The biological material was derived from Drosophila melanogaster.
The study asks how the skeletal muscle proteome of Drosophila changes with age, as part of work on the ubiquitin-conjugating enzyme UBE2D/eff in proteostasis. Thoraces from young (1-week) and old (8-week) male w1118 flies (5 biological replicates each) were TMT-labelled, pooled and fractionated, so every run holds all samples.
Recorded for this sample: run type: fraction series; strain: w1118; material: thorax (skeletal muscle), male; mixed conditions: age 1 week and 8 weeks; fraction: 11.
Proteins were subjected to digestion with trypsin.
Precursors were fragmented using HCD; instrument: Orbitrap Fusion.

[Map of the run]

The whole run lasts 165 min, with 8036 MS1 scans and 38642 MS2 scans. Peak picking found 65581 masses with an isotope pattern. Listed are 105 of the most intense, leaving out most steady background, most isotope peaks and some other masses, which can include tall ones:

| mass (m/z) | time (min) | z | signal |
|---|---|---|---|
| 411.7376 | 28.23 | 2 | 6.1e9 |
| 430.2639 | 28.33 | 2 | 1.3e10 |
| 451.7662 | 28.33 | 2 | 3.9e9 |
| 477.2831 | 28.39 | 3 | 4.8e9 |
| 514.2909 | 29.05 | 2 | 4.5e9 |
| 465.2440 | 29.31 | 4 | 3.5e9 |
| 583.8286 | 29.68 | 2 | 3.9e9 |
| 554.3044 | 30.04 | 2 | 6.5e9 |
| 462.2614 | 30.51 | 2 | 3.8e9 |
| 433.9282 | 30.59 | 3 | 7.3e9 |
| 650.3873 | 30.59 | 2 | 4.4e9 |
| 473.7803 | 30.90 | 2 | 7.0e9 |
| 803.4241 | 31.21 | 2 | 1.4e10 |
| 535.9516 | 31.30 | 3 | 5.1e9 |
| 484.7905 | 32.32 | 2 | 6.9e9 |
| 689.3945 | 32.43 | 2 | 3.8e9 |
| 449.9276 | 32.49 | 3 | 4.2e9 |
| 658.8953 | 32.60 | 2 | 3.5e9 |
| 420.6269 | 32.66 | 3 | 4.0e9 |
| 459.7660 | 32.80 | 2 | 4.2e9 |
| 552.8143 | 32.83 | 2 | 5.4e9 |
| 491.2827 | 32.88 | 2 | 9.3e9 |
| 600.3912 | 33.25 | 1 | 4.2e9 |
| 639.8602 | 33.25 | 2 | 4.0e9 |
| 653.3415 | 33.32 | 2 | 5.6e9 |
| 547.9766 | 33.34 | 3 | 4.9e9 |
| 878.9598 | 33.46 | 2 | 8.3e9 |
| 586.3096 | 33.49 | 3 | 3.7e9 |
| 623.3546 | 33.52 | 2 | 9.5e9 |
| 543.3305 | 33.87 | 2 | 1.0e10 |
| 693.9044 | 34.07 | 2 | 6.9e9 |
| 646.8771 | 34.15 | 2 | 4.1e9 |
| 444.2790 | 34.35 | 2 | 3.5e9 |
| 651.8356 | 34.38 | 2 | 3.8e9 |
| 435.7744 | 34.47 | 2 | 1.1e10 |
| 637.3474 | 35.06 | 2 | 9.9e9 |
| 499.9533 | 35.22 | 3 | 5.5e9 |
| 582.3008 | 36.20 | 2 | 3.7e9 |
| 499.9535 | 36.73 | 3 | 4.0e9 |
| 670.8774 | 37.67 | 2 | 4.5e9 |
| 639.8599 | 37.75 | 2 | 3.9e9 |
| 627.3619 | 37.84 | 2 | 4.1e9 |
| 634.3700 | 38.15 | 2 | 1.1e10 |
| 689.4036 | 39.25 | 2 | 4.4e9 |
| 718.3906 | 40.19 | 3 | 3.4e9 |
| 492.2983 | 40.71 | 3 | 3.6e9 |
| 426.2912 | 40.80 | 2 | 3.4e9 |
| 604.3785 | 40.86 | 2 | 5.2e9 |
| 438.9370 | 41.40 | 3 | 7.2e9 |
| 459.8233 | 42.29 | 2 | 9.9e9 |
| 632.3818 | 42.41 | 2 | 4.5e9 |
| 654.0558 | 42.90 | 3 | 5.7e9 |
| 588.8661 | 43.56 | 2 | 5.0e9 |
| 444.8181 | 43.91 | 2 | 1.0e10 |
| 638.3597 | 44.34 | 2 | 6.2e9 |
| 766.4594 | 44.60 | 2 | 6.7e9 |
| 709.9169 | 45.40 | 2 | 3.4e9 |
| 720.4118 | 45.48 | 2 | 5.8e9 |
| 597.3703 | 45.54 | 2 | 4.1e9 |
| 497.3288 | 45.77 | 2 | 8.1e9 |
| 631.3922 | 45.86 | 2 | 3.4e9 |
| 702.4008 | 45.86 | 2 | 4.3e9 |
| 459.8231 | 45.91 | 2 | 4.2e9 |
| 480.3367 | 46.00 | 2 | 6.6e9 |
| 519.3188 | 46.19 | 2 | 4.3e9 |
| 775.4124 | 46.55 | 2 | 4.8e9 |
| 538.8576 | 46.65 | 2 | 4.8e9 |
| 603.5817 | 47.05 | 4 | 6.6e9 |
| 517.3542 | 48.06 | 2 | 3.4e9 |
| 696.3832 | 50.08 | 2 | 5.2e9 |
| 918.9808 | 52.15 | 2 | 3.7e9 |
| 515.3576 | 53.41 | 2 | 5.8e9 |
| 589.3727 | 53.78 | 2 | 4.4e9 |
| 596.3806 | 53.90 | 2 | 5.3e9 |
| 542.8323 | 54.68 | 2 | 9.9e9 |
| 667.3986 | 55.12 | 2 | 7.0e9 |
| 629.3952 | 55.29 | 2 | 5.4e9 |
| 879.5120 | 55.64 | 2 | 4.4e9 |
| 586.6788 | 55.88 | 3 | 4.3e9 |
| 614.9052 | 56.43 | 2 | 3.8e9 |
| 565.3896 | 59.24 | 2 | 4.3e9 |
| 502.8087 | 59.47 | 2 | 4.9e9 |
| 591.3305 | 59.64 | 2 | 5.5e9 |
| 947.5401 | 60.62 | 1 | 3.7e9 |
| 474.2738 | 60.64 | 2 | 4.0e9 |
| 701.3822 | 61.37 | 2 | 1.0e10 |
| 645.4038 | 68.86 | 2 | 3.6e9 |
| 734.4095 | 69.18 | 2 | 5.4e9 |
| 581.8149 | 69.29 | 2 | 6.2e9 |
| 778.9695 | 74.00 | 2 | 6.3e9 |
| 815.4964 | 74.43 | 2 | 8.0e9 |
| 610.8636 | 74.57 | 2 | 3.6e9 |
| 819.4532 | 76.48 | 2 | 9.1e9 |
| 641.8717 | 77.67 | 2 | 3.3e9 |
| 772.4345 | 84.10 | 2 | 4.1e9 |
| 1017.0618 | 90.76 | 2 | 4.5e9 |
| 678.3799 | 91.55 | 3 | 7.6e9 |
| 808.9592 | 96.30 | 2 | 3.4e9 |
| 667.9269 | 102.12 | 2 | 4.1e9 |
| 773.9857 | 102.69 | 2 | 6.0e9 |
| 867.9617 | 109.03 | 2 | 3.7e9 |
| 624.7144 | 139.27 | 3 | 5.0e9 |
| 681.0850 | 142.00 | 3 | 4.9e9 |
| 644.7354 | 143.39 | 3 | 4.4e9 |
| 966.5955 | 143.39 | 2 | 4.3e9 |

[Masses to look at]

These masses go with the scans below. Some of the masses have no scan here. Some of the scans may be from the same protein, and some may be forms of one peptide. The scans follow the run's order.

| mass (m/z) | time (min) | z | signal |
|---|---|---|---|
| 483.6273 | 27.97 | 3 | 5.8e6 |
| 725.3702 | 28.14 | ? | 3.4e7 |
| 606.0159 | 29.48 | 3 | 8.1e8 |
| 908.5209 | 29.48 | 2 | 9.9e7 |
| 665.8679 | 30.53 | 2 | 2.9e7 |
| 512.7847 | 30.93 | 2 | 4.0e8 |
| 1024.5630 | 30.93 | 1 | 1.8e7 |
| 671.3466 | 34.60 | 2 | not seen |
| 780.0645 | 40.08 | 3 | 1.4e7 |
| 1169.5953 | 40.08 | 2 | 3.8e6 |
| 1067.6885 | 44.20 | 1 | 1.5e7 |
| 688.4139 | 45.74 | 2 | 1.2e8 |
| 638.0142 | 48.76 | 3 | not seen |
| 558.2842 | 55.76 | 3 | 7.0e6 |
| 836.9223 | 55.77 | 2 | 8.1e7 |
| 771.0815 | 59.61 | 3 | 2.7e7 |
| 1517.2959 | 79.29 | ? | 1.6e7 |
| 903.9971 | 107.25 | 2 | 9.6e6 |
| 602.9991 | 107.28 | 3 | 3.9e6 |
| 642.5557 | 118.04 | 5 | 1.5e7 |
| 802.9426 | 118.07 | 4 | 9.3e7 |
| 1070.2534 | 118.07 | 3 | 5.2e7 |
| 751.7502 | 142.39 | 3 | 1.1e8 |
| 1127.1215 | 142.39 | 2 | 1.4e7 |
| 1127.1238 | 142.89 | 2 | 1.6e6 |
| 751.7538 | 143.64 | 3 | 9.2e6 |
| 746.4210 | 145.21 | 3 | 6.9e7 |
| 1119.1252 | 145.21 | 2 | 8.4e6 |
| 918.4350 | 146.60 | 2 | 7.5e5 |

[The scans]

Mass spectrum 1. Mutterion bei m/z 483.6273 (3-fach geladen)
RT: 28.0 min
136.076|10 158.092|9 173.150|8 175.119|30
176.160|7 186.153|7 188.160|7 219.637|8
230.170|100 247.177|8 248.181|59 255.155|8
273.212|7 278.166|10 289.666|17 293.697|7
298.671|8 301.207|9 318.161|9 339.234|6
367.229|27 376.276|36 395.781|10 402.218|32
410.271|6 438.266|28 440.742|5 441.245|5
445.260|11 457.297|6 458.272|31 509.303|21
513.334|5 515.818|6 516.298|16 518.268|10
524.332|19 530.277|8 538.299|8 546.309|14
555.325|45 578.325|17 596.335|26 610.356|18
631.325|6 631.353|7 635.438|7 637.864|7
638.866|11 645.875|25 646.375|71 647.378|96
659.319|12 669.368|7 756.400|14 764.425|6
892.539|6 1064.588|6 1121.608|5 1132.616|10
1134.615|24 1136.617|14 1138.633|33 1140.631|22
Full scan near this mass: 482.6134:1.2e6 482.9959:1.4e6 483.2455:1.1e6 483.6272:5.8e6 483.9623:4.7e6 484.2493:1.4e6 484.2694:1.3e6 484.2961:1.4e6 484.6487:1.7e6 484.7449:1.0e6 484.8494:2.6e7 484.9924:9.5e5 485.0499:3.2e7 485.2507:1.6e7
Peptide: [TMT6plex]-GDQEGK[TMT6plex]K[TMT6plex] (strong, 90%)
Protein: 2-oxoglutarate dehydrogenase, mitochondrial (Ogdh1, Q8IQQ0)
Assigned peaks: tag ion = 230.170; y1 = 376.276; y3^2 = 395.781; b2 = 402.218; y5-NH3^2 = 515.818; y5^2 = 524.332; b3 = 530.277; a4 = 631.325; b4 = 659.319

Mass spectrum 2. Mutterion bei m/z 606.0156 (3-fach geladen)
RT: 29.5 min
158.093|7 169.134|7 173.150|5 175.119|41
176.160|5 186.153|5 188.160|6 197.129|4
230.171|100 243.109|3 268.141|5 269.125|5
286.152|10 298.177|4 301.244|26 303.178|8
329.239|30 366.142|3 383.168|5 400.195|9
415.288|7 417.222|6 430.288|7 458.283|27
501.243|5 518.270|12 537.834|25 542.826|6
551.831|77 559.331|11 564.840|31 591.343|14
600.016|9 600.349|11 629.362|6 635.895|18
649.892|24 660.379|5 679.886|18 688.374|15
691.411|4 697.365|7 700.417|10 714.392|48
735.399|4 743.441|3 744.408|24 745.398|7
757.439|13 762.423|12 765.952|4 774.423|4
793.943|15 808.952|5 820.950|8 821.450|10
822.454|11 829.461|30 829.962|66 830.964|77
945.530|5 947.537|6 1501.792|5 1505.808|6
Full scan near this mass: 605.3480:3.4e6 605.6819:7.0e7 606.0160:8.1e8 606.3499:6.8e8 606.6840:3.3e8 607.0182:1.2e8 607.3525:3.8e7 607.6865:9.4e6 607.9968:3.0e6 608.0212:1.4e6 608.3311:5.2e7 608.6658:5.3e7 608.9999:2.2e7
Peptide: [TMT6plex]-VETEGK[TMT6plex]PVTNQR (very strong, 99%)
Protein: Bleomycin hydrolase (Dmel\CG1440, X2JEJ0)
Assigned peaks: y1-NH3 = 158.093; int. PV-CO = 169.134; y1 = 175.119; int. PV = 197.129; tag ion = 230.171; int. NQ = 243.109; y2-NH3 = 286.152; int. PVT = 298.177; a1 = 301.244; y2 = 303.178; b1 = 329.239; y3-NH3 = 400.195; int. GK[TMT6plex] = 415.288; y3 = 417.222; a2 = 430.288; b2 = 458.283; y4-NH3 = 501.243; y4 = 518.270; b6-H2O^2 = 542.826; b6^2 = 551.831; b3 = 559.331; y8^2 = 564.840; prec-H2O^3 = 600.016; prec-H2O^3 isotope = 600.349; y9^2 = 629.362; b8^2 = 649.892; a4 = 660.379; y10^2 = 679.886; b4 = 688.374; b9-H2O^2 = 691.411; y6-NH3 = 697.365; b9^2 = 700.417; y6 = 714.392; y11-H2O^2 = 735.399; y11^2 = 744.408; b5 = 745.398; b10^2 = 757.439

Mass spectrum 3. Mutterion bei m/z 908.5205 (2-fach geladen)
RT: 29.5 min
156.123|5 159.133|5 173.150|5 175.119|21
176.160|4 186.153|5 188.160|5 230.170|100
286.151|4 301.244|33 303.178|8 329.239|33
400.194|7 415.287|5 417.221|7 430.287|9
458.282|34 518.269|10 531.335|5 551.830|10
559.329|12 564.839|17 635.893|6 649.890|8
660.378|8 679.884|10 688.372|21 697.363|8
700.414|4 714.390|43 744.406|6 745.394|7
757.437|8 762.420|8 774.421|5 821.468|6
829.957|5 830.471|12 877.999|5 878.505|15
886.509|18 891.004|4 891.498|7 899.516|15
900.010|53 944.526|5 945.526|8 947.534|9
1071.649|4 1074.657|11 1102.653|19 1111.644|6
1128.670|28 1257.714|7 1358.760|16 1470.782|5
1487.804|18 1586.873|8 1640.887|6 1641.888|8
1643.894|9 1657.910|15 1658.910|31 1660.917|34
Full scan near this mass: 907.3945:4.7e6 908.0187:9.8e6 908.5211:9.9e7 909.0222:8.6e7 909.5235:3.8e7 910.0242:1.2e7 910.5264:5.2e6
Same neutral mass as scan 2, at another charge and at about the same time. Shared peaks include that scan's y1, y2, y3, y4, y6, y8^2, y10^2 and y11^2.
Peptide: [TMT6plex]-VETEGK[TMT6plex]PVTNQR (very strong, 99%)
Protein: Bleomycin hydrolase (Dmel\CG1440, X2JEJ0)
Assigned peaks: y1 = 175.119; tag ion = 230.170; y2-NH3 = 286.151; a1 = 301.244; y2 = 303.178; b1 = 329.239; y3-NH3 = 400.194; int. GK[TMT6plex] = 415.287; y3 = 417.221; a2 = 430.287; b2 = 458.282; y4 = 518.269; a3 = 531.335; b6^2 = 551.830; b3 = 559.329; y8^2 = 564.839; b8^2 = 649.890; a4 = 660.378; y10^2 = 679.884; b4 = 688.372; y6-NH3 = 697.363; b9^2 = 700.414; y6 = 714.390; y11^2 = 744.406; b5 = 745.394; b10^2 = 757.437; b11^2 = 821.468; prec-H2O^2 = 899.516; prec-NH3^2 = 900.010; y7 = 1071.649; a6 = 1074.657; b6 = 1102.653; y8-NH3 = 1111.644; y8 = 1128.670; y9 = 1257.714; y10 = 1358.760; y11-NH3 = 1470.782; y11 = 1487.804

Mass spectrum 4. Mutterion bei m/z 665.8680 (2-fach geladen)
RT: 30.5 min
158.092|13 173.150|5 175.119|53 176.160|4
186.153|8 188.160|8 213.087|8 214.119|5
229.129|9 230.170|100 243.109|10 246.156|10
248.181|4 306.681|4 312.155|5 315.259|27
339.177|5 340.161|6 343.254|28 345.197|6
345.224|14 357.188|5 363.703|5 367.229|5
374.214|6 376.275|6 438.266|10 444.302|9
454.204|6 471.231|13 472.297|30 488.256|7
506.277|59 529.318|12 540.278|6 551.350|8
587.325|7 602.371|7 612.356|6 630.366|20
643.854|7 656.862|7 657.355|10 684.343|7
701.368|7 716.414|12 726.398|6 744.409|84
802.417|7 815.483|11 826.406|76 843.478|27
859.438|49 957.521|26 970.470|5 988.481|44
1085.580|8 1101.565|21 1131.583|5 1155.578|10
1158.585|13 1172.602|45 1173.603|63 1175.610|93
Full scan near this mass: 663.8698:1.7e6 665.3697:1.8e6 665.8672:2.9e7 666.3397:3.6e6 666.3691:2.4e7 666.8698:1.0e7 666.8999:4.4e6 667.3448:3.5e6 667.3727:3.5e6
Peptide: [TMT6plex]-LEGTNVNQAR (very strong, 99%)
Protein: Succinate--CoA ligase [GDP-forming] subunit beta, mitochondrial (ScsbetaG, Q9V470)
Assigned peaks: y1-NH3 = 158.092; y1 = 175.119; int. NV = 214.119; y2-NH3 = 229.129; tag ion = 230.170; int. NQ = 243.109; y2 = 246.156; a1 = 315.259; b1 = 343.254; y3-NH3 = 357.188; y3 = 374.214; a2 = 444.302; y4-NH3 = 471.231; b2 = 472.297; y4 = 488.256; b3 = 529.318; y5 = 587.325; a4 = 602.371; b4-H2O = 612.356; b4 = 630.366; prec-H2O^2 = 656.862; prec-NH3^2 = 657.355; y6-NH3 = 684.343; y6 = 701.368; a5 = 716.414; b5-H2O = 726.398; b5 = 744.409; y7 = 802.417; a6 = 815.483; b6 = 843.478; y8 = 859.438; b7 = 957.521; y9-H2O = 970.470; y9 = 988.481; b8 = 1085.580

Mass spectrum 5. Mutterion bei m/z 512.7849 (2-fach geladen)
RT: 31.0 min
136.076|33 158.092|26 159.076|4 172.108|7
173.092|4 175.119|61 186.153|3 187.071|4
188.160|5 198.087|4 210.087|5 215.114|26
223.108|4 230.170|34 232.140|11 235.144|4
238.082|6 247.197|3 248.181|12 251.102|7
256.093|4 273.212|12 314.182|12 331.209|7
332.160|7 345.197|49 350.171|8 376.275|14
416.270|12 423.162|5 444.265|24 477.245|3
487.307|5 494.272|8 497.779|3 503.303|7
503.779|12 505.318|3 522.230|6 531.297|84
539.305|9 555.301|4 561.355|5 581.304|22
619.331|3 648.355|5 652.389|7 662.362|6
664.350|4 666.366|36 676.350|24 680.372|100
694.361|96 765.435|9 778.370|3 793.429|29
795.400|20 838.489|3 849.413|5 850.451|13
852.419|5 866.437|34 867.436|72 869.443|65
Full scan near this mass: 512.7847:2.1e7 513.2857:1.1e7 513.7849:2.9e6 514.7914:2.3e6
Peptide: [TMT6plex]-DVSYVGR (very strong, 99%)
Protein: 2-oxoglutarate dehydrogenase, mitochondrial (Ogdh1, Q8IQQ0)
Assigned peaks: immonium Y = 136.076; y1-NH3 = 158.092; y1 = 175.119; y2-NH3 = 215.114; int. SY-CO = 223.108; tag ion = 230.170; y2 = 232.140; int. SY = 251.102; y3-NH3 = 314.182; y3 = 331.209; int. VSY-H2O = 332.160; b1 = 345.197; int. VSY = 350.171; a2 = 416.270; b2 = 444.265; y4-NH3 = 477.245; y4 = 494.272; a3 = 503.303; prec-H2O^2 = 503.779; b3 = 531.297; y5 = 581.304; y6-H2O = 662.362; a4 = 666.366; b4-H2O = 676.350; y6 = 680.372; b4 = 694.361; a5 = 765.435; b5 = 793.429; b6 = 850.451

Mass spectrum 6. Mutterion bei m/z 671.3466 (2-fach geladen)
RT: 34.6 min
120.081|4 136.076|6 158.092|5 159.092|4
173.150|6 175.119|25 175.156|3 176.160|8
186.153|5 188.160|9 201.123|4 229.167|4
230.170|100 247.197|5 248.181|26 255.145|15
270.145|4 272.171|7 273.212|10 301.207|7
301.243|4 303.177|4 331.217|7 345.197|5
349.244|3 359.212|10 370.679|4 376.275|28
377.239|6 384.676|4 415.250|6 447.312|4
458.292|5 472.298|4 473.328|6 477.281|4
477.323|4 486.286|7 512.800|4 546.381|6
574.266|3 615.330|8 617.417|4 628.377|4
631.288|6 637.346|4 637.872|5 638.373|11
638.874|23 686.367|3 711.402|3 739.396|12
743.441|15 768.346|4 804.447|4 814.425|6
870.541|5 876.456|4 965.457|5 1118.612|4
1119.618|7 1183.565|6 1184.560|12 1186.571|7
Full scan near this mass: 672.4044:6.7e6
Peptide: [TMT6plex]-FFSQHYQR (moderate, 80%) / something else (very weak, 20%)
Protein: Protein Mo25 (Mo25, P91891), if the peptide is right
Assigned peaks: immonium F = 120.081; immonium Y = 136.076; y1-NH3 = 158.092; y1 = 175.119; tag ion = 230.170; y2 = 303.177; a1 = 349.244; b1 = 377.239; a4 = 711.402; b4 = 739.396; b5 = 876.456; y7 = 965.457

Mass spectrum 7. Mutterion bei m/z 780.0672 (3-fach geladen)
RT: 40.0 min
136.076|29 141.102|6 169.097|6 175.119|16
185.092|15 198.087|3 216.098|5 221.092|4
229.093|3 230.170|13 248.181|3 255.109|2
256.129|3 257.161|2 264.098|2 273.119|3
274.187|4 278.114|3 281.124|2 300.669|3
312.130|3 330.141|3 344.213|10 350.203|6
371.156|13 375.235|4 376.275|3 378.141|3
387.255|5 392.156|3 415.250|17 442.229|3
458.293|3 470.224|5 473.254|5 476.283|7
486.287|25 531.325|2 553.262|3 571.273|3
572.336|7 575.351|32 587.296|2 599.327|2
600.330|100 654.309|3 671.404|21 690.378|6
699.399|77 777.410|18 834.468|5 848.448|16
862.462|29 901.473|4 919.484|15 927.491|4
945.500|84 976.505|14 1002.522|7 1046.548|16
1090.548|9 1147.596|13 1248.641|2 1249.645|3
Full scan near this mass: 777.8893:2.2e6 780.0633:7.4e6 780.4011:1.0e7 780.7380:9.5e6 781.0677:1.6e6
Peptide: [TMT6plex]-NAANVYGGNTTTPASDVTTVR (very strong, 99%)
Protein: Basigin, isoform G (Bsg, Q7KTJ7)
Assigned peaks: immonium Y = 136.076; int. PA-CO = 141.102; int. PA = 169.097; y1 = 175.119; int. NT-H2O = 198.087; int. NT = 216.098; int. YG = 221.092; int. GGN = 229.093; tag ion = 230.170; int. GNT-H2O = 255.109; int. PAS = 256.129; y2-NH3 = 257.161; int. GNT = 273.119; y2 = 274.187; int. YGG = 278.114; int. GGNT = 330.141; b1 = 344.213; int. PASD = 371.156; y3 = 375.235; a2 = 387.255; int. YGGN = 392.156; b2 = 415.250; a3 = 458.293; int. PASDV = 470.224; y9^2 = 473.254; y4 = 476.283; b3 = 486.287; int. PASDVT = 571.273; a4 = 572.336; y5 = 575.351; b4 = 600.330; a5 = 671.404; y6 = 690.378; b5 = 699.399; y7 = 777.410; a6 = 834.468; y8 = 848.448; b6 = 862.462; b7-H2O = 901.473; b7 = 919.484; y9-H2O = 927.491; y9 = 945.500; b8 = 976.505; y10 = 1046.548; b9 = 1090.548; y11 = 1147.596; y12 = 1248.641; y12 isotope = 1249.645

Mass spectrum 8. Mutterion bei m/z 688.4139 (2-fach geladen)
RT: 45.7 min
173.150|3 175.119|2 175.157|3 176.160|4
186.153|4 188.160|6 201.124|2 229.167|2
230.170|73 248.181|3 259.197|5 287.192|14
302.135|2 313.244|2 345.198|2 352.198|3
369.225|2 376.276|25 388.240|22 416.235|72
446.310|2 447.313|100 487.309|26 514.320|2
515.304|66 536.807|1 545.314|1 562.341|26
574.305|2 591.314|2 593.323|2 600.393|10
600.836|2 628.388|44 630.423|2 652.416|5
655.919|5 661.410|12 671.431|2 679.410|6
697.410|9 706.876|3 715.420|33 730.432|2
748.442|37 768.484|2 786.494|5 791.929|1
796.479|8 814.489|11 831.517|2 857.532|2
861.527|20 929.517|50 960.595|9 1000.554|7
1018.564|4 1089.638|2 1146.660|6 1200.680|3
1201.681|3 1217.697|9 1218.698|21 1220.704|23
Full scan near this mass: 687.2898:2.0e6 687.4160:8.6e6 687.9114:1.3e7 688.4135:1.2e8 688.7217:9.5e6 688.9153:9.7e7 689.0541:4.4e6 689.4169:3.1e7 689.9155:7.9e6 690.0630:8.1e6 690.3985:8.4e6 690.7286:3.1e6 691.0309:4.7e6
Peptide: [TMT6plex]-GEVISVDAK[TMT6plex] (very strong, 99%)
Protein: Succinate--CoA ligase [GDP-forming] subunit beta, mitochondrial (ScsbetaG, Q9V470)
Assigned peaks: int. IS = 201.124; tag ion = 230.170; a1 = 259.197; b1 = 287.192; int. SVD = 302.135; y1 = 376.276; a2 = 388.240; b2 = 416.235; y2 = 447.313; a3 = 487.309; b3 = 515.304; y8-NH3^2 = 536.807; y3 = 562.341; a4 = 600.393; b4 = 628.388; y4 = 661.410; prec-H2O^2 = 679.410; b5-H2O = 697.410; b5 = 715.420; y5-H2O = 730.432; y5 = 748.442; a6 = 786.494; b6-H2O = 796.479; b6 = 814.489; y6 = 861.527; b7 = 929.517; y7 = 960.595; b8 = 1000.554; y8 = 1089.638

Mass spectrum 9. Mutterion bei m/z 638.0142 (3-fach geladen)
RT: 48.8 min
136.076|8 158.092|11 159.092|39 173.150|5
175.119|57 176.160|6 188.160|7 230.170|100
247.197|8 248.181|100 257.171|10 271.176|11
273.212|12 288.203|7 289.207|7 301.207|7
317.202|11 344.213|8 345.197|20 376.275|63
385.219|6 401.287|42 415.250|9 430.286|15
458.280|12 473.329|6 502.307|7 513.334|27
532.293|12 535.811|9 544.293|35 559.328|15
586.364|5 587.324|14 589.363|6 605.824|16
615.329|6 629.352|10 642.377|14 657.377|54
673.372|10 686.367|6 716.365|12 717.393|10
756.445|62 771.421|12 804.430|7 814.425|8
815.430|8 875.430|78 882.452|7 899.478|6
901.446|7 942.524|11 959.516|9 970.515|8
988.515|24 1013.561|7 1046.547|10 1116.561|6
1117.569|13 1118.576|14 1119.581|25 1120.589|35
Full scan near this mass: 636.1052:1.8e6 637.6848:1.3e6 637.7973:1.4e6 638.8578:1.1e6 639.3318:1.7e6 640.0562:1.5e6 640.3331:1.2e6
Peptide: [TMT6plex]-NAELVWAQEEHK[TMT6plex] (very strong, 99%)
Protein: 2-oxoglutarate dehydrogenase, mitochondrial (Ogdh1, Q8IQQ0)
Assigned peaks: immonium W = 159.092; tag ion = 230.170; y2^2 = 257.171; b1 = 344.213; y1 = 376.275; b2 = 415.250; y2 = 513.334; b3 = 544.293; y3 = 642.377; b4 = 657.377; b5 = 756.445; y4 = 771.421; y5-NH3 = 882.452; y5 = 899.478; b6 = 942.524; y6 = 970.515; b7 = 1013.561

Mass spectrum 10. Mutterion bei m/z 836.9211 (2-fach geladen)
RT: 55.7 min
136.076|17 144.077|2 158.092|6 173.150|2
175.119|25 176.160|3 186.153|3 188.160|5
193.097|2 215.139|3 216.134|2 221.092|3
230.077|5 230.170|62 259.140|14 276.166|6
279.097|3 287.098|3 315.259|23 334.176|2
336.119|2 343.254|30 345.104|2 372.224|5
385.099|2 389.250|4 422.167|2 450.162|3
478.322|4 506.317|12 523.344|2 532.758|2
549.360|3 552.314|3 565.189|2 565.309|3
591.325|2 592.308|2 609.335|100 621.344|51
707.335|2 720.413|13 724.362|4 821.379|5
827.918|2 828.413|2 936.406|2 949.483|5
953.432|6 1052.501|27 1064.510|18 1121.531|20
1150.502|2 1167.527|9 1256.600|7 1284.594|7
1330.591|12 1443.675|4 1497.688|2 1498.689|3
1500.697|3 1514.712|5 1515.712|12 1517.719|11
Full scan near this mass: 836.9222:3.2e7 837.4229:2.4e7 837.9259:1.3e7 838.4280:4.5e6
Peptide: [TMT6plex]-LYDVDNDGYITR (very strong, 99%)
Protein: Frequenin-1 (Frq1, P37236) (or a close relative)
Assigned peaks: immonium Y = 136.076; y1-NH3 = 158.092; y1 = 175.119; int. GY-CO = 193.097; int. IT = 215.139; int. GY = 221.092; int. DN = 230.077; tag ion = 230.170; y2-NH3 = 259.140; y2 = 276.166; int. YD = 279.097; int. NDG = 287.098; a1 = 315.259; int. GYI = 334.176; int. DGY = 336.119; b1 = 343.254; int. DND = 345.104; y3-NH3 = 372.224; y3 = 389.250; int. NDGY = 450.162; a2 = 478.322; b2 = 506.317; y4 = 552.314; y5-H2O = 591.325; y5-NH3 = 592.308; y5 = 609.335; b3 = 621.344; y6-NH3 = 707.335; b4 = 720.413; y6 = 724.362; y7-NH3 = 821.379; prec-H2O^2 = 827.918; prec-NH3^2 = 828.413; y8-NH3 = 936.406; b6 = 949.483; y8 = 953.432; y9 = 1052.501; b7 = 1064.510; b8 = 1121.531; y10-NH3 = 1150.502; y10 = 1167.527; a9 = 1256.600; b9 = 1284.594; y11 = 1330.591

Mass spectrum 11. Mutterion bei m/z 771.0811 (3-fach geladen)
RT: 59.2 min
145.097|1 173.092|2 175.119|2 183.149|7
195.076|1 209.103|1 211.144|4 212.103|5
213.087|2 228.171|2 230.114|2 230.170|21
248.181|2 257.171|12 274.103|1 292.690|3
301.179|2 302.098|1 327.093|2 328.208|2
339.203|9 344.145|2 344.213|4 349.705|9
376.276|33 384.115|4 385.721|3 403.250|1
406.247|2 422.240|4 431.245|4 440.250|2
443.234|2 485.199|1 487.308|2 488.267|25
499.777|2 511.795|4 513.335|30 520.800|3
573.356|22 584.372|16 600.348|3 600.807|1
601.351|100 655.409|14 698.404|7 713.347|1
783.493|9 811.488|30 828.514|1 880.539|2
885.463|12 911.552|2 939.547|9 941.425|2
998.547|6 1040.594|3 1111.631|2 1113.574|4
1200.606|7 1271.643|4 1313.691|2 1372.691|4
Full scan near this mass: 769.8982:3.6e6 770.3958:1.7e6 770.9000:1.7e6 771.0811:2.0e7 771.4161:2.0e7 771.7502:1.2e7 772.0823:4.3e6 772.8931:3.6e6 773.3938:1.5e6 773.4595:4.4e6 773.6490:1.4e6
Peptide: [TMT6plex]-NSGLPIQTASDLDDAAHK[TMT6plex] (very strong, 99%)
Protein: Succinate--CoA ligase [GDP-forming] subunit beta, mitochondrial (ScsbetaG, Q9V470)
Assigned peaks: int. TA-CO = 145.097; int. TA = 173.092; int. LP-CO = 183.149; int. AH = 209.103; int. LP = 211.144; int. QT-H2O = 212.103; int. QT = 230.114; tag ion = 230.170; y2^2 = 257.171; int. ASD = 274.103; y3^2 = 292.690; int. DDA = 302.098; y4^2 = 328.208; int. PIQ = 339.203; int. DLD = 344.145; b1 = 344.213; y1 = 376.276; y5^2 = 385.721; a2 = 403.250; b2 = 431.245; int. PIQT = 440.250; y6^2 = 443.234; b3 = 488.267; y7^2 = 499.777; y2 = 513.335; a4 = 573.356; y3 = 584.372; y9^2 = 600.807; b4 = 601.351; y4 = 655.409; b5 = 698.404; a6 = 783.493; b6 = 811.488; y6 = 885.463; a7 = 911.552; b7 = 939.547; y7 = 998.547; b8 = 1040.594; b9 = 1111.631; y8 = 1113.574; y9 = 1200.606; y10 = 1271.643; b11 = 1313.691; y11 = 1372.691

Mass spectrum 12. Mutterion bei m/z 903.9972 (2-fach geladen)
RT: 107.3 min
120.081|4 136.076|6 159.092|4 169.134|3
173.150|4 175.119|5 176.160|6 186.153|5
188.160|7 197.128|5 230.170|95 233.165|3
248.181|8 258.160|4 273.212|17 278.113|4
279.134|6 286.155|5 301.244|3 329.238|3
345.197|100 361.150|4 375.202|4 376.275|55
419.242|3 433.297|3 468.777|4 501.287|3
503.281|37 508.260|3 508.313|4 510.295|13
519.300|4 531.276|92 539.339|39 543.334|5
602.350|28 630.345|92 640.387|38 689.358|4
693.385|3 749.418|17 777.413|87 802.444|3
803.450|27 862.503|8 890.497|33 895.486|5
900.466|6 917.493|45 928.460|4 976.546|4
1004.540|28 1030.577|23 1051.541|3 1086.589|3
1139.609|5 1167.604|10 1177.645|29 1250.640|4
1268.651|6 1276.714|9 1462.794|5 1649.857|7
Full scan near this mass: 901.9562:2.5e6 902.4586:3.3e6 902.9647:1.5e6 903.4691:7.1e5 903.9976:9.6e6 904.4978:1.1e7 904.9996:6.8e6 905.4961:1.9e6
Peptide: [TMT6plex]-DWVFINYTYK[TMT6plex] (very strong, 99%)
Protein: Serine/threonine-protein kinase tricornered (trc, Q9NBK5)
Assigned peaks: immonium F = 120.081; immonium Y = 136.076; immonium W = 159.092; tag ion = 230.170; int. WV-CO = 258.160; int. NY = 278.113; int. WV = 286.155; b1 = 345.197; int. FIN = 375.202; y1 = 376.275; a2 = 503.281; b2 = 531.276; y2 = 539.339; a3 = 602.350; b3 = 630.345; y3 = 640.387; a4 = 749.418; b4 = 777.413; y4 = 803.450; a5 = 862.503; b5 = 890.497; prec-NH3^2 = 895.486; y5-NH3 = 900.466; y5 = 917.493; a6 = 976.546; b6 = 1004.540; y6 = 1030.577; a7 = 1139.609; b7 = 1167.604; y7 = 1177.645; b8-H2O = 1250.640; b8 = 1268.651; y8 = 1276.714; y9 = 1462.794

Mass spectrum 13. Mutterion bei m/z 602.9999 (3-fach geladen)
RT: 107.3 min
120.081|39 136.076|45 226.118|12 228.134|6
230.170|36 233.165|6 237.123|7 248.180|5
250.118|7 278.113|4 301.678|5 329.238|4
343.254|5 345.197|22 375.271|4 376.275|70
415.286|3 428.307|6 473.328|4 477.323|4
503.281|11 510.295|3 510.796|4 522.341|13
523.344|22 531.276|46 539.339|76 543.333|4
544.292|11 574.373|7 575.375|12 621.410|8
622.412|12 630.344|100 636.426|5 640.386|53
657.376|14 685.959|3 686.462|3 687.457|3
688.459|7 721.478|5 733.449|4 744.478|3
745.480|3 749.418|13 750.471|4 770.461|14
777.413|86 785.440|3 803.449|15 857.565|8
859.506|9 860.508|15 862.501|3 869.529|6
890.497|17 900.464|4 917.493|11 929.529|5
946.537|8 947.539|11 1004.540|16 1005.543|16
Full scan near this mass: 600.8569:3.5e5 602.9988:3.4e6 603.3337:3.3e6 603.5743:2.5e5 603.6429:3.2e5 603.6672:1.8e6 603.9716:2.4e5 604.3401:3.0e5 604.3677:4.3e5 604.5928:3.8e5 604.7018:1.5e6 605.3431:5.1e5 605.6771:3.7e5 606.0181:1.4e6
The same neutral mass as scan 12, in a different charge state and at about the same time. The peaks in common include that scan's b4, b5, b6, y1, y2, y3, y4 and y5.
Peptide: [TMT6plex]-DWVFINYTYK[TMT6plex] (very strong, 99%)
Protein: Serine/threonine-protein kinase tricornered (trc, Q9NBK5)
Assigned peaks: immonium F = 120.081; immonium Y = 136.076; int. IN = 228.134; tag ion = 230.170; int. NY-CO = 250.118; int. NY = 278.113; b1 = 345.197; y1 = 376.275; a2 = 503.281; b2 = 531.276; y2 = 539.339; b3 = 630.344; y3 = 640.386; a4 = 749.418; b4 = 777.413; y4-H2O = 785.440; y4 = 803.449; a5 = 862.501; b5 = 890.497; y5-NH3 = 900.464; y5 = 917.493; b6 = 1004.540; b6 isotope = 1005.543

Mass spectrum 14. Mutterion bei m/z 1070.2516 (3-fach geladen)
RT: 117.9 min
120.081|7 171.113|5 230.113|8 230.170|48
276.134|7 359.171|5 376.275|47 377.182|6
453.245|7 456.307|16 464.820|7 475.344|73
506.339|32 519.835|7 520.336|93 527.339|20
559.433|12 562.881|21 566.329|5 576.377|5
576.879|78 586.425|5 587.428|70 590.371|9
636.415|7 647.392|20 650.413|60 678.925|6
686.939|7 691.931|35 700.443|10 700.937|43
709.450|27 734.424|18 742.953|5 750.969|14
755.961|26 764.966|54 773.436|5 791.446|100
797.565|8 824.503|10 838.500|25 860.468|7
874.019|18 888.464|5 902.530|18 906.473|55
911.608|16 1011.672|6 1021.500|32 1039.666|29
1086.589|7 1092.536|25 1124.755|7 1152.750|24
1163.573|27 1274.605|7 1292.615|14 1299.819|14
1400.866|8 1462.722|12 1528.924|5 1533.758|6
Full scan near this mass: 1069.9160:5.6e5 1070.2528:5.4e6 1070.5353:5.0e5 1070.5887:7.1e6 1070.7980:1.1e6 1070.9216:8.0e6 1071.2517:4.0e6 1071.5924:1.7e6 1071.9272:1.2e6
Peptide: [TMT6plex]-K[TMT6plex]PLNQIFTQFAGLEAADDGSGDVK[TMT6plex] (very strong, 99%)
Protein: 2-oxoglutarate dehydrogenase, mitochondrial (Ogdh1, Q8IQQ0)
Assigned peaks: immonium F = 120.081; int. GL = 171.113; int. TQ = 230.113; tag ion = 230.170; int. QF = 276.134; int. FTQ-H2O = 359.171; y1 = 376.275; int. FTQ = 377.182; int. PLNQ = 453.245; b4^2 = 456.307; y2 = 475.344; b5^2 = 520.336; a1 = 559.433; int. PLNQI = 566.329; b6^2 = 576.879; b1 = 587.428; y3 = 590.371; y4 = 647.392; b7^2 = 650.413; b8-H2O^2 = 691.931; b8^2 = 700.937; y5 = 734.424; b9-H2O^2 = 755.961; b9^2 = 764.966; y6-H2O = 773.436; y6 = 791.446; b3 = 797.565; b10^2 = 838.500; b11^2 = 874.019; y7-H2O = 888.464; b12^2 = 902.530; y7 = 906.473; b4 = 911.608; a5 = 1011.672; y8 = 1021.500; b5 = 1039.666; y9 = 1092.536; a6 = 1124.755; b6 = 1152.750; y10 = 1163.573; y11-H2O = 1274.605; y11 = 1292.615; b7 = 1299.819; b8 = 1400.866; y13 = 1462.722; b9 = 1528.924; y14 = 1533.758

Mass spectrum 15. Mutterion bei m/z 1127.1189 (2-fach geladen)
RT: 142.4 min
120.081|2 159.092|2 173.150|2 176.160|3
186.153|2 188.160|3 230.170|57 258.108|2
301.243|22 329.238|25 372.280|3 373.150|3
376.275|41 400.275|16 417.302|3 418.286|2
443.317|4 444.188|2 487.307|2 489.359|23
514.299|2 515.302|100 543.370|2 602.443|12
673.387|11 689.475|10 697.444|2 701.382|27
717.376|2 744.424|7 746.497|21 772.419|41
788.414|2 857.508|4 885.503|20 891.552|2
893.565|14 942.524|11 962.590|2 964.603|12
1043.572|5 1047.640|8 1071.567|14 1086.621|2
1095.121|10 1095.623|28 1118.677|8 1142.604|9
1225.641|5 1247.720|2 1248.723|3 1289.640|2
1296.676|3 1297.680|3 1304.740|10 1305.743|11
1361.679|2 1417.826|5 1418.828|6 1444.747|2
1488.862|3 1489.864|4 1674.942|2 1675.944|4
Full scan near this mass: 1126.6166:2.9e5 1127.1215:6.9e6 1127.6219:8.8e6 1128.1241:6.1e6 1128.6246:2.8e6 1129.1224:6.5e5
Peptide: [TMT6plex]-VADWALGEAM[Oxidation]AFGSLLK[TMT6plex] (very strong, 99%)
Protein: 2-oxoglutarate dehydrogenase, mitochondrial (Ogdh1, Q8IQQ0)
Assigned peaks: immonium F = 120.081; immonium W = 159.092; tag ion = 230.170; int. GEA = 258.108; a1 = 301.243; b1 = 329.238; a2 = 372.280; int. ADW = 373.150; y1 = 376.275; b2 = 400.275; int. ADWA = 444.188; a3 = 487.307; y2 = 489.359; b3 = 515.302; y3 = 602.443; a4 = 673.387; y4 = 689.475; b4 = 701.382; a5 = 744.424; y5 = 746.497; b5 = 772.419; a6 = 857.508; b6 = 885.503; y6 = 893.565; b7 = 942.524; y7 = 964.603; a8 = 1043.572; y8-CH4SO = 1047.640; b8 = 1071.567; prec-CH4SO^2 = 1095.121; y9-CH4SO = 1118.677; b9 = 1142.604; b10-CH4SO = 1225.641; y10-CH4SO = 1247.720; y10-CH4SO isotope = 1248.723; b10 = 1289.640; b11-CH4SO = 1296.676; b11-CH4SO isotope = 1297.680; y11-CH4SO = 1304.740; y11-CH4SO isotope = 1305.743; y12-CH4SO = 1417.826; y12-CH4SO isotope = 1418.828; y13-CH4SO = 1488.862; y13-CH4SO isotope = 1489.864; y14-CH4SO = 1674.942; y14-CH4SO isotope = 1675.944

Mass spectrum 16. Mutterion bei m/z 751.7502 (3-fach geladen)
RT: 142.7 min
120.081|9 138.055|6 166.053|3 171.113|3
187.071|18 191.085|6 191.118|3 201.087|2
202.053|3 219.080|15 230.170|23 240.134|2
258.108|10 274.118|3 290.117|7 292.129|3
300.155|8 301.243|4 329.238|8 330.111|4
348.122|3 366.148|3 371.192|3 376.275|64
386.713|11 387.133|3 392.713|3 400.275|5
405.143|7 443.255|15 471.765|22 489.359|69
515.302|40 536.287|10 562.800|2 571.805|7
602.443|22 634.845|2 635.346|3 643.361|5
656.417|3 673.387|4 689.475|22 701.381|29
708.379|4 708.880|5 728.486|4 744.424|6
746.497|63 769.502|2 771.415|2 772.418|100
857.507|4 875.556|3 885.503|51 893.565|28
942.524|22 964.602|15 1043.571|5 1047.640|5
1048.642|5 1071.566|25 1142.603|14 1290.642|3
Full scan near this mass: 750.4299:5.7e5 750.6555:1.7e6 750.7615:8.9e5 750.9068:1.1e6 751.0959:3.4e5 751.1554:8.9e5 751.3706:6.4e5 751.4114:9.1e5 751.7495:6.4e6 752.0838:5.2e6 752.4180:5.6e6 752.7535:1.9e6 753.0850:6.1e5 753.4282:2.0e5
The same neutral mass as scan 15, in a different charge state and at about the same time. Shared peaks include that scan's b9, y1, y2, y3, y4, y5, y6 and y7.
Peptide: [TMT6plex]-VADWALGEAM[Oxidation]AFGSLLK[TMT6plex] (very strong, 99%)
Protein: 2-oxoglutarate dehydrogenase, mitochondrial (Ogdh1, Q8IQQ0)
Assigned peaks: immonium F = 120.081; int. LG = 171.113; int. AD = 187.071; int. AM[Oxidation]-CO = 191.085; int. EA = 201.087; int. AM[Oxidation] = 219.080; tag ion = 230.170; int. GEA = 258.108; int. FGS-H2O = 274.118; int. AM[Oxidation]A = 290.117; int. FGS = 292.129; int. LGE = 300.155; a1 = 301.243; b1 = 329.238; int. EAM[Oxidation]-H2O = 330.111; int. EAM[Oxidation] = 348.122; int. M[Oxidation]AF = 366.148; int. ALGE = 371.192; y1 = 376.275; b2 = 400.275; int. GEAM[Oxidation] = 405.143; y2 = 489.359; b3 = 515.302; y3 = 602.443; a4 = 673.387; y4 = 689.475; b4 = 701.381; y5-H2O = 728.486; a5 = 744.424; y5 = 746.497; b5 = 772.418; a6 = 857.507; y6-H2O = 875.556; b6 = 885.503; y6 = 893.565; b7 = 942.524; y7 = 964.602; a8 = 1043.571; y8-CH4SO = 1047.640; y8-CH4SO isotope = 1048.642; b8 = 1071.566; b9 = 1142.603

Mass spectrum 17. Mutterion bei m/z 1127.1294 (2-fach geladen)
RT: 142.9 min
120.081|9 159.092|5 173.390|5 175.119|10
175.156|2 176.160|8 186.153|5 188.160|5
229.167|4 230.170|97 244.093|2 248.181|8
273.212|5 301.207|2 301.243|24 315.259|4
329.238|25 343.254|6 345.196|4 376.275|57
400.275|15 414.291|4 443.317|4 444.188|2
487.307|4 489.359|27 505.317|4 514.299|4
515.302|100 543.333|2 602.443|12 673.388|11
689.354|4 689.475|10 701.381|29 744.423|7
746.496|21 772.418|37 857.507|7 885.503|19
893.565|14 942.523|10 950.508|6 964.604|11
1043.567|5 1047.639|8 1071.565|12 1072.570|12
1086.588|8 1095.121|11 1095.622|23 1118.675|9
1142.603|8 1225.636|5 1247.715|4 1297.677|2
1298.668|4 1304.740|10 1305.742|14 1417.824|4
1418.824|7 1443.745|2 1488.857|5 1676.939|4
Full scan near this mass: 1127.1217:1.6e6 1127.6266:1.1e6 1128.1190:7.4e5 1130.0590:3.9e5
The same neutral mass as scan 16, at another charge and at about the same time. Shared peaks include that scan's b9, y1, y2, y3, y4, y5, y6 and y7.
Peptide: [TMT6plex]-VADWALGEAM[Oxidation]AFGSLLK[TMT6plex] (strong, 90%)
Protein: 2-oxoglutarate dehydrogenase, mitochondrial (Ogdh1, Q8IQQ0)
Assigned peaks: immonium F = 120.081; immonium W = 159.092; tag ion = 230.170; a1 = 301.243; b1 = 329.238; y1 = 376.275; b2 = 400.275; int. ADWA = 444.188; a3 = 487.307; y2 = 489.359; b3 = 515.302; y3 = 602.443; a4 = 673.388; y4 = 689.475; b4 = 701.381; a5 = 744.423; y5 = 746.496; b5 = 772.418; a6 = 857.507; b6 = 885.503; y6 = 893.565; b7 = 942.523; y7 = 964.604; a8 = 1043.567; y8-CH4SO = 1047.639; b8 = 1071.565; b8 isotope = 1072.570; prec-CH4SO^2 = 1095.121; prec-CH4SO^2 isotope = 1095.622; y9-CH4SO = 1118.675; b9 = 1142.603; b10-CH4SO = 1225.636; y10-CH4SO = 1247.715; y11-CH4SO = 1304.740; y11-CH4SO isotope = 1305.742; y12-CH4SO = 1417.824; y12-CH4SO isotope = 1418.824; b12-CH4SO = 1443.745; y13-CH4SO = 1488.857

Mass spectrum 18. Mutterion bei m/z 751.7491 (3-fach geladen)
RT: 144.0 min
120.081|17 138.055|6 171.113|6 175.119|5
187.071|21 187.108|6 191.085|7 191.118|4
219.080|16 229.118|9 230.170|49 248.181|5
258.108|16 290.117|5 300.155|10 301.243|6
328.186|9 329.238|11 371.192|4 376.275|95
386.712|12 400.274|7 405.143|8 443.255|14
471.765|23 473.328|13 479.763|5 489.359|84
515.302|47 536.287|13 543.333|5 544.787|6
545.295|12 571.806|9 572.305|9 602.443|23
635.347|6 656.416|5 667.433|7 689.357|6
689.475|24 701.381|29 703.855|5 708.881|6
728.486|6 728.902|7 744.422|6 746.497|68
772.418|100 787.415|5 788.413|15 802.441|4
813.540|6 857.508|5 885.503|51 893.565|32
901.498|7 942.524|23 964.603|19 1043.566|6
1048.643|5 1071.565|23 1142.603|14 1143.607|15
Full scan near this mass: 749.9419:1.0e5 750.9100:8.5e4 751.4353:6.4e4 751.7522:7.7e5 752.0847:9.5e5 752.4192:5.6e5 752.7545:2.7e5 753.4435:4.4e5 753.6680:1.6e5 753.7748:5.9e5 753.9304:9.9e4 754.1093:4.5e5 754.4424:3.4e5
Same neutral mass as scan 15, in a different charge state, but 2 min later. Shared peaks include that scan's b9, y1, y2, y3, y4, y5, y6 and y7.
Peptide: [TMT6plex]-VADWALGEAM[Oxidation]AFGSLLK[TMT6plex] (very strong, 99%)
Protein: 2-oxoglutarate dehydrogenase, mitochondrial (Ogdh1, Q8IQQ0)
Assigned peaks: immonium F = 120.081; int. LG = 171.113; int. AD = 187.071; int. AM[Oxidation]-CO = 191.085; int. AM[Oxidation] = 219.080; tag ion = 230.170; int. GEA = 258.108; int. AM[Oxidation]A = 290.117; int. LGE = 300.155; a1 = 301.243; b1 = 329.238; int. ALGE = 371.192; y1 = 376.275; b2 = 400.274; int. GEAM[Oxidation] = 405.143; y2 = 489.359; b3 = 515.302; y3 = 602.443; y4 = 689.475; b4 = 701.381; y5-H2O = 728.486; a5 = 744.422; y5 = 746.497; b5 = 772.418; a6 = 857.508; b6 = 885.503; y6 = 893.565; b7 = 942.524; y7 = 964.603; a8 = 1043.566; b8 = 1071.565; b9 = 1142.603; b9 isotope = 1143.607

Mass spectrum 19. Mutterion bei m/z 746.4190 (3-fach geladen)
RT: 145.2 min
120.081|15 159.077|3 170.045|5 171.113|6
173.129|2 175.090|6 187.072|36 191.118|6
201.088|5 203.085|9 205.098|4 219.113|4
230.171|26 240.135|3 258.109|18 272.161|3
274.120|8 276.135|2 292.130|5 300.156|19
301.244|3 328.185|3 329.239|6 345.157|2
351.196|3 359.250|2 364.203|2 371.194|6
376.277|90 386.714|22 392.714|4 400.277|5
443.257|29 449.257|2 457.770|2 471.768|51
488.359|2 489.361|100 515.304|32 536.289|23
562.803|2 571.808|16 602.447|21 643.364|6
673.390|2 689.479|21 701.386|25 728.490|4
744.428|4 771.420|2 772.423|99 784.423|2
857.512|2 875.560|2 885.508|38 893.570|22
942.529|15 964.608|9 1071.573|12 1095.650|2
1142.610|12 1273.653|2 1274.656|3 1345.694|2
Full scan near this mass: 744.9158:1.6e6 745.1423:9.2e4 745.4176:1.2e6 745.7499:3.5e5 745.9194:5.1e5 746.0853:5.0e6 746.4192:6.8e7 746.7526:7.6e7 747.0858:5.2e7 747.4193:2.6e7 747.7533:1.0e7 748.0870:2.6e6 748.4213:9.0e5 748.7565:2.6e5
Against scan 15, this peptide measures about 15.99 Da lighter. Shared peaks include scan 15's b8, b9, y1, y2, y3, y4, y6 and y7. Shifted by that mass: that scan's b10 to 1273.653.
Peptide: [TMT6plex]-VADWALGEAMAFGSLLK[TMT6plex] (very strong, 99%)
Protein: 2-oxoglutarate dehydrogenase, mitochondrial (Ogdh1, Q8IQQ0)
Assigned peaks: immonium F = 120.081; int. AD-CO = 159.077; int. LG = 171.113; int. AM-CO = 175.090; int. AD = 187.072; int. AF-CO = 191.118; int. EA = 201.088; int. AM = 203.085; int. FG = 205.098; int. AF = 219.113; tag ion = 230.171; int. GEA = 258.109; int. FGS-H2O = 274.120; int. AFG = 276.135; int. FGS = 292.130; int. LGE = 300.156; a1 = 301.244; b1 = 329.239; y1-NH3 = 359.250; int. ALGE = 371.194; y1 = 376.277; b2 = 400.277; y2 = 489.361; b3 = 515.304; y3 = 602.447; a4 = 673.390; y4 = 689.479; b4 = 701.386; y5-H2O = 728.490; a5 = 744.428; b5 = 772.423; a6 = 857.512; y6-H2O = 875.560; b6 = 885.508; y6 = 893.570; b7 = 942.529; y7 = 964.608; b8 = 1071.573; y8 = 1095.650; b9 = 1142.610; b10 = 1273.653; b10 isotope = 1274.656

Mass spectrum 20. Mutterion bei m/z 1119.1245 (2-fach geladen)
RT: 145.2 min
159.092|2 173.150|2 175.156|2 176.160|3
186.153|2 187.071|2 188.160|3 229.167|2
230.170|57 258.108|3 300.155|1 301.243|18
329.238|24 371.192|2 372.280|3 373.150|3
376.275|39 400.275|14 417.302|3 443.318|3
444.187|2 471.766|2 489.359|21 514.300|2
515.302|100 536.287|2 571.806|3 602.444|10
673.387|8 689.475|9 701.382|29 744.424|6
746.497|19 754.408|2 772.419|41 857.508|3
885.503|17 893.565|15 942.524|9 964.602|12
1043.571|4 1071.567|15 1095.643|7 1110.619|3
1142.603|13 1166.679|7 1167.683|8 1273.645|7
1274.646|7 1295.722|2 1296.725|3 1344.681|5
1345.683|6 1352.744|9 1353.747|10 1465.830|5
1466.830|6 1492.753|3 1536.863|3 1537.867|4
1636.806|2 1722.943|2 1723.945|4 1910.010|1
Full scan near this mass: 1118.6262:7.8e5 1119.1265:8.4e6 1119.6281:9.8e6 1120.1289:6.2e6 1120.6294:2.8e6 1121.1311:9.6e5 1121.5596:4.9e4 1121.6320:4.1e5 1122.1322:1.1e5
Same neutral mass as scan 19, at another charge and at about the same time. The peaks in common include scan 19's b10, y1, y2, y3, y4, y6, y7 and y8.
Peptide: [TMT6plex]-VADWALGEAMAFGSLLK[TMT6plex] (very strong, 99%)
Protein: 2-oxoglutarate dehydrogenase, mitochondrial (Ogdh1, Q8IQQ0)
Assigned peaks: immonium W = 159.092; int. AD = 187.071; tag ion = 230.170; int. GEA = 258.108; int. LGE = 300.155; a1 = 301.243; b1 = 329.238; int. ALGE = 371.192; a2 = 372.280; int. ADW = 373.150; y1 = 376.275; b2 = 400.275; int. ADWA = 444.187; y2 = 489.359; b3 = 515.302; y3 = 602.444; a4 = 673.387; y4 = 689.475; b4 = 701.382; a5 = 744.424; y5 = 746.497; b5-H2O = 754.408; b5 = 772.419; a6 = 857.508; b6 = 885.503; y6 = 893.565; b7 = 942.524; y7 = 964.602; a8 = 1043.571; b8 = 1071.567; y8 = 1095.643; prec-NH3^2 = 1110.619; b9 = 1142.603; y9 = 1166.679; y9 isotope = 1167.683; b10 = 1273.645; b10 isotope = 1274.646; y10 = 1295.722; y10 isotope = 1296.725; b11 = 1344.681; b11 isotope = 1345.683; y11 = 1352.744; y11 isotope = 1353.747; y12 = 1465.830; y12 isotope = 1466.830; y13 = 1536.863; y13 isotope = 1537.867; y14 = 1722.943; y14 isotope = 1723.945

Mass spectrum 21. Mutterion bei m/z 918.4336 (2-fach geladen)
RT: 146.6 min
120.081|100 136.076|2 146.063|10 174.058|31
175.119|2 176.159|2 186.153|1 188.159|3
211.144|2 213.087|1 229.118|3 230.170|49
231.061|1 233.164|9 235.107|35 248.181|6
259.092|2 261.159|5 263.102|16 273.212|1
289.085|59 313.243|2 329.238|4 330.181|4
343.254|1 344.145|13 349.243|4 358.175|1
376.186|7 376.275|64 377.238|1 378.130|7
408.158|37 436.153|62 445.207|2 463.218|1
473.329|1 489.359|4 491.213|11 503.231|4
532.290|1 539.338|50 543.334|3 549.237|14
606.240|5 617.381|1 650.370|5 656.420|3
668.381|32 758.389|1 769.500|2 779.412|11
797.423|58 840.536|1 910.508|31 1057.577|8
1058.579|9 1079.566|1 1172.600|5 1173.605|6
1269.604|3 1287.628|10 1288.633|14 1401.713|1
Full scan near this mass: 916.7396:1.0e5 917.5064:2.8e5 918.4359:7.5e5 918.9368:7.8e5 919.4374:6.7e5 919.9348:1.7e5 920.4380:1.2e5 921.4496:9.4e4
Peptide: [Acetyl]-MDFIDDFIEEYK[TMT6plex] (very strong, 99%)
Protein: LD24355p (Dmel\CG3163, Q9W1C8)
Assigned peaks: immonium F = 120.081; immonium Y = 136.076; a1 = 146.063; b1 = 174.058; int. ID = 229.118; tag ion = 230.170; int. DD = 231.061; int. FI-CO = 233.164; int. DF-CO = 235.107; int. EE = 259.092; int. FI = 261.159; int. DF = 263.102; b2 = 289.085; int. IDD = 344.145; int. DFI = 376.186; y1 = 376.275; int. DDF = 378.130; a3 = 408.158; b3 = 436.153; int. DFID = 491.213; y2 = 539.338; b4 = 549.237; y3-H2O = 650.370; y3 = 668.381; y4-H2O = 779.412; y4 = 797.423; y5 = 910.508; y6 = 1057.577; y6 isotope = 1058.579; y7 = 1172.600; y7 isotope = 1173.605; y8 = 1287.628; y8 isotope = 1288.633

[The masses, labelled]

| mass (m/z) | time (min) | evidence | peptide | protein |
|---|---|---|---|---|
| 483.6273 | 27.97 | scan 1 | [TMT6plex]-GDQEGK[TMT6plex]K[TMT6plex] | Ogdh1 |
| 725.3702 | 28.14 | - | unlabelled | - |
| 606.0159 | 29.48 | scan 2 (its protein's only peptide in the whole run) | [TMT6plex]-VETEGK[TMT6plex]PVTNQR | Bleomycin hydrolase (X2JEJ0) (rests on one peptide) |
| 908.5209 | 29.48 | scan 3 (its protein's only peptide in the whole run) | [TMT6plex]-VETEGK[TMT6plex]PVTNQR | Bleomycin hydrolase (X2JEJ0) (rests on one peptide) |
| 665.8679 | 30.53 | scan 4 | [TMT6plex]-LEGTNVNQAR | ScsbetaG |
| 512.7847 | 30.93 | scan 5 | [TMT6plex]-DVSYVGR | Ogdh1 |
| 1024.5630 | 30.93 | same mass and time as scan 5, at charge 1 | [TMT6plex]-DVSYVGR | Ogdh1 |
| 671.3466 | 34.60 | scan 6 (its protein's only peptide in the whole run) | [TMT6plex]-FFSQHYQR (uncertain) | Mo25, if the peptide is right (rests on one peptide) |
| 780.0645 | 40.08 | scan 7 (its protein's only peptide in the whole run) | [TMT6plex]-NAANVYGGNTTTPASDVTTVR | Bsg (rests on one peptide) |
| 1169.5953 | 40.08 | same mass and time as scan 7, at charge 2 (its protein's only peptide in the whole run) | [TMT6plex]-NAANVYGGNTTTPASDVTTVR | Bsg (rests on one peptide) |
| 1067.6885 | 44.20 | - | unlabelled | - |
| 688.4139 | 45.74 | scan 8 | [TMT6plex]-GEVISVDAK[TMT6plex] | ScsbetaG |
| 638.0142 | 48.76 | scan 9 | [TMT6plex]-NAELVWAQEEHK[TMT6plex] | Ogdh1 |
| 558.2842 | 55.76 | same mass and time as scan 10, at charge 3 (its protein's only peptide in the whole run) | [TMT6plex]-LYDVDNDGYITR | Frq1 (or a close relative) (rests on one peptide) |
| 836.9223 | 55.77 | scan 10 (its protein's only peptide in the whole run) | [TMT6plex]-LYDVDNDGYITR | Frq1 (or a close relative) (rests on one peptide) |
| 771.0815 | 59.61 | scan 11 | [TMT6plex]-NSGLPIQTASDLDDAAHK[TMT6plex] | ScsbetaG |
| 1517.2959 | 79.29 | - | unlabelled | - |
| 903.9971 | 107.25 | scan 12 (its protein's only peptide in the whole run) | [TMT6plex]-DWVFINYTYK[TMT6plex] | trc (rests on one peptide) |
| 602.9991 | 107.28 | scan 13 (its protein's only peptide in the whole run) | [TMT6plex]-DWVFINYTYK[TMT6plex] | trc (rests on one peptide) |
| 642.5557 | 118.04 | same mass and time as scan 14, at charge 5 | [TMT6plex]-K[TMT6plex]PLNQIFTQFAGLEAADDGSGDVK[TMT6plex] | Ogdh1 |
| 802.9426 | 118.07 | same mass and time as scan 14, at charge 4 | [TMT6plex]-K[TMT6plex]PLNQIFTQFAGLEAADDGSGDVK[TMT6plex] | Ogdh1 |
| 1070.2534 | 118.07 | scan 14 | [TMT6plex]-K[TMT6plex]PLNQIFTQFAGLEAADDGSGDVK[TMT6plex] | Ogdh1 |
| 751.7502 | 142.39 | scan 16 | [TMT6plex]-VADWALGEAM[Oxidation]AFGSLLK[TMT6plex] | Ogdh1 |
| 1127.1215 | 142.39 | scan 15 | [TMT6plex]-VADWALGEAM[Oxidation]AFGSLLK[TMT6plex] | Ogdh1 |
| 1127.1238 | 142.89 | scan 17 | [TMT6plex]-VADWALGEAM[Oxidation]AFGSLLK[TMT6plex] | Ogdh1 |
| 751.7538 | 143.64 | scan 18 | [TMT6plex]-VADWALGEAM[Oxidation]AFGSLLK[TMT6plex] | Ogdh1 |
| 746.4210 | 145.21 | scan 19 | [TMT6plex]-VADWALGEAMAFGSLLK[TMT6plex] | Ogdh1 |
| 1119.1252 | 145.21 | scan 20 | [TMT6plex]-VADWALGEAMAFGSLLK[TMT6plex] | Ogdh1 |
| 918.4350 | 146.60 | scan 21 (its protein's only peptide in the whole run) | [Acetyl]-MDFIDDFIEEYK[TMT6plex] | LD24355p (Q9W1C8) (rests on one peptide) |

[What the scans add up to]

- Scans 1, 5, 9, 14, 15, 16, 17, 18, 19 and 20: 5 peptides of 2-oxoglutarate dehydrogenase, mitochondrial (Ogdh1, Q8IQQ0). These scans cover residues 328-351, 399-405, 652-668, 951-962 and 983-989 of its 1017 residues.
- Scans 4, 8 and 11: 3 peptides of Succinate--CoA ligase [GDP-forming] subunit beta, mitochondrial (ScsbetaG, Q9V470). These scans cover residues 236-244, 379-388 and 393-410 of its 416 residues.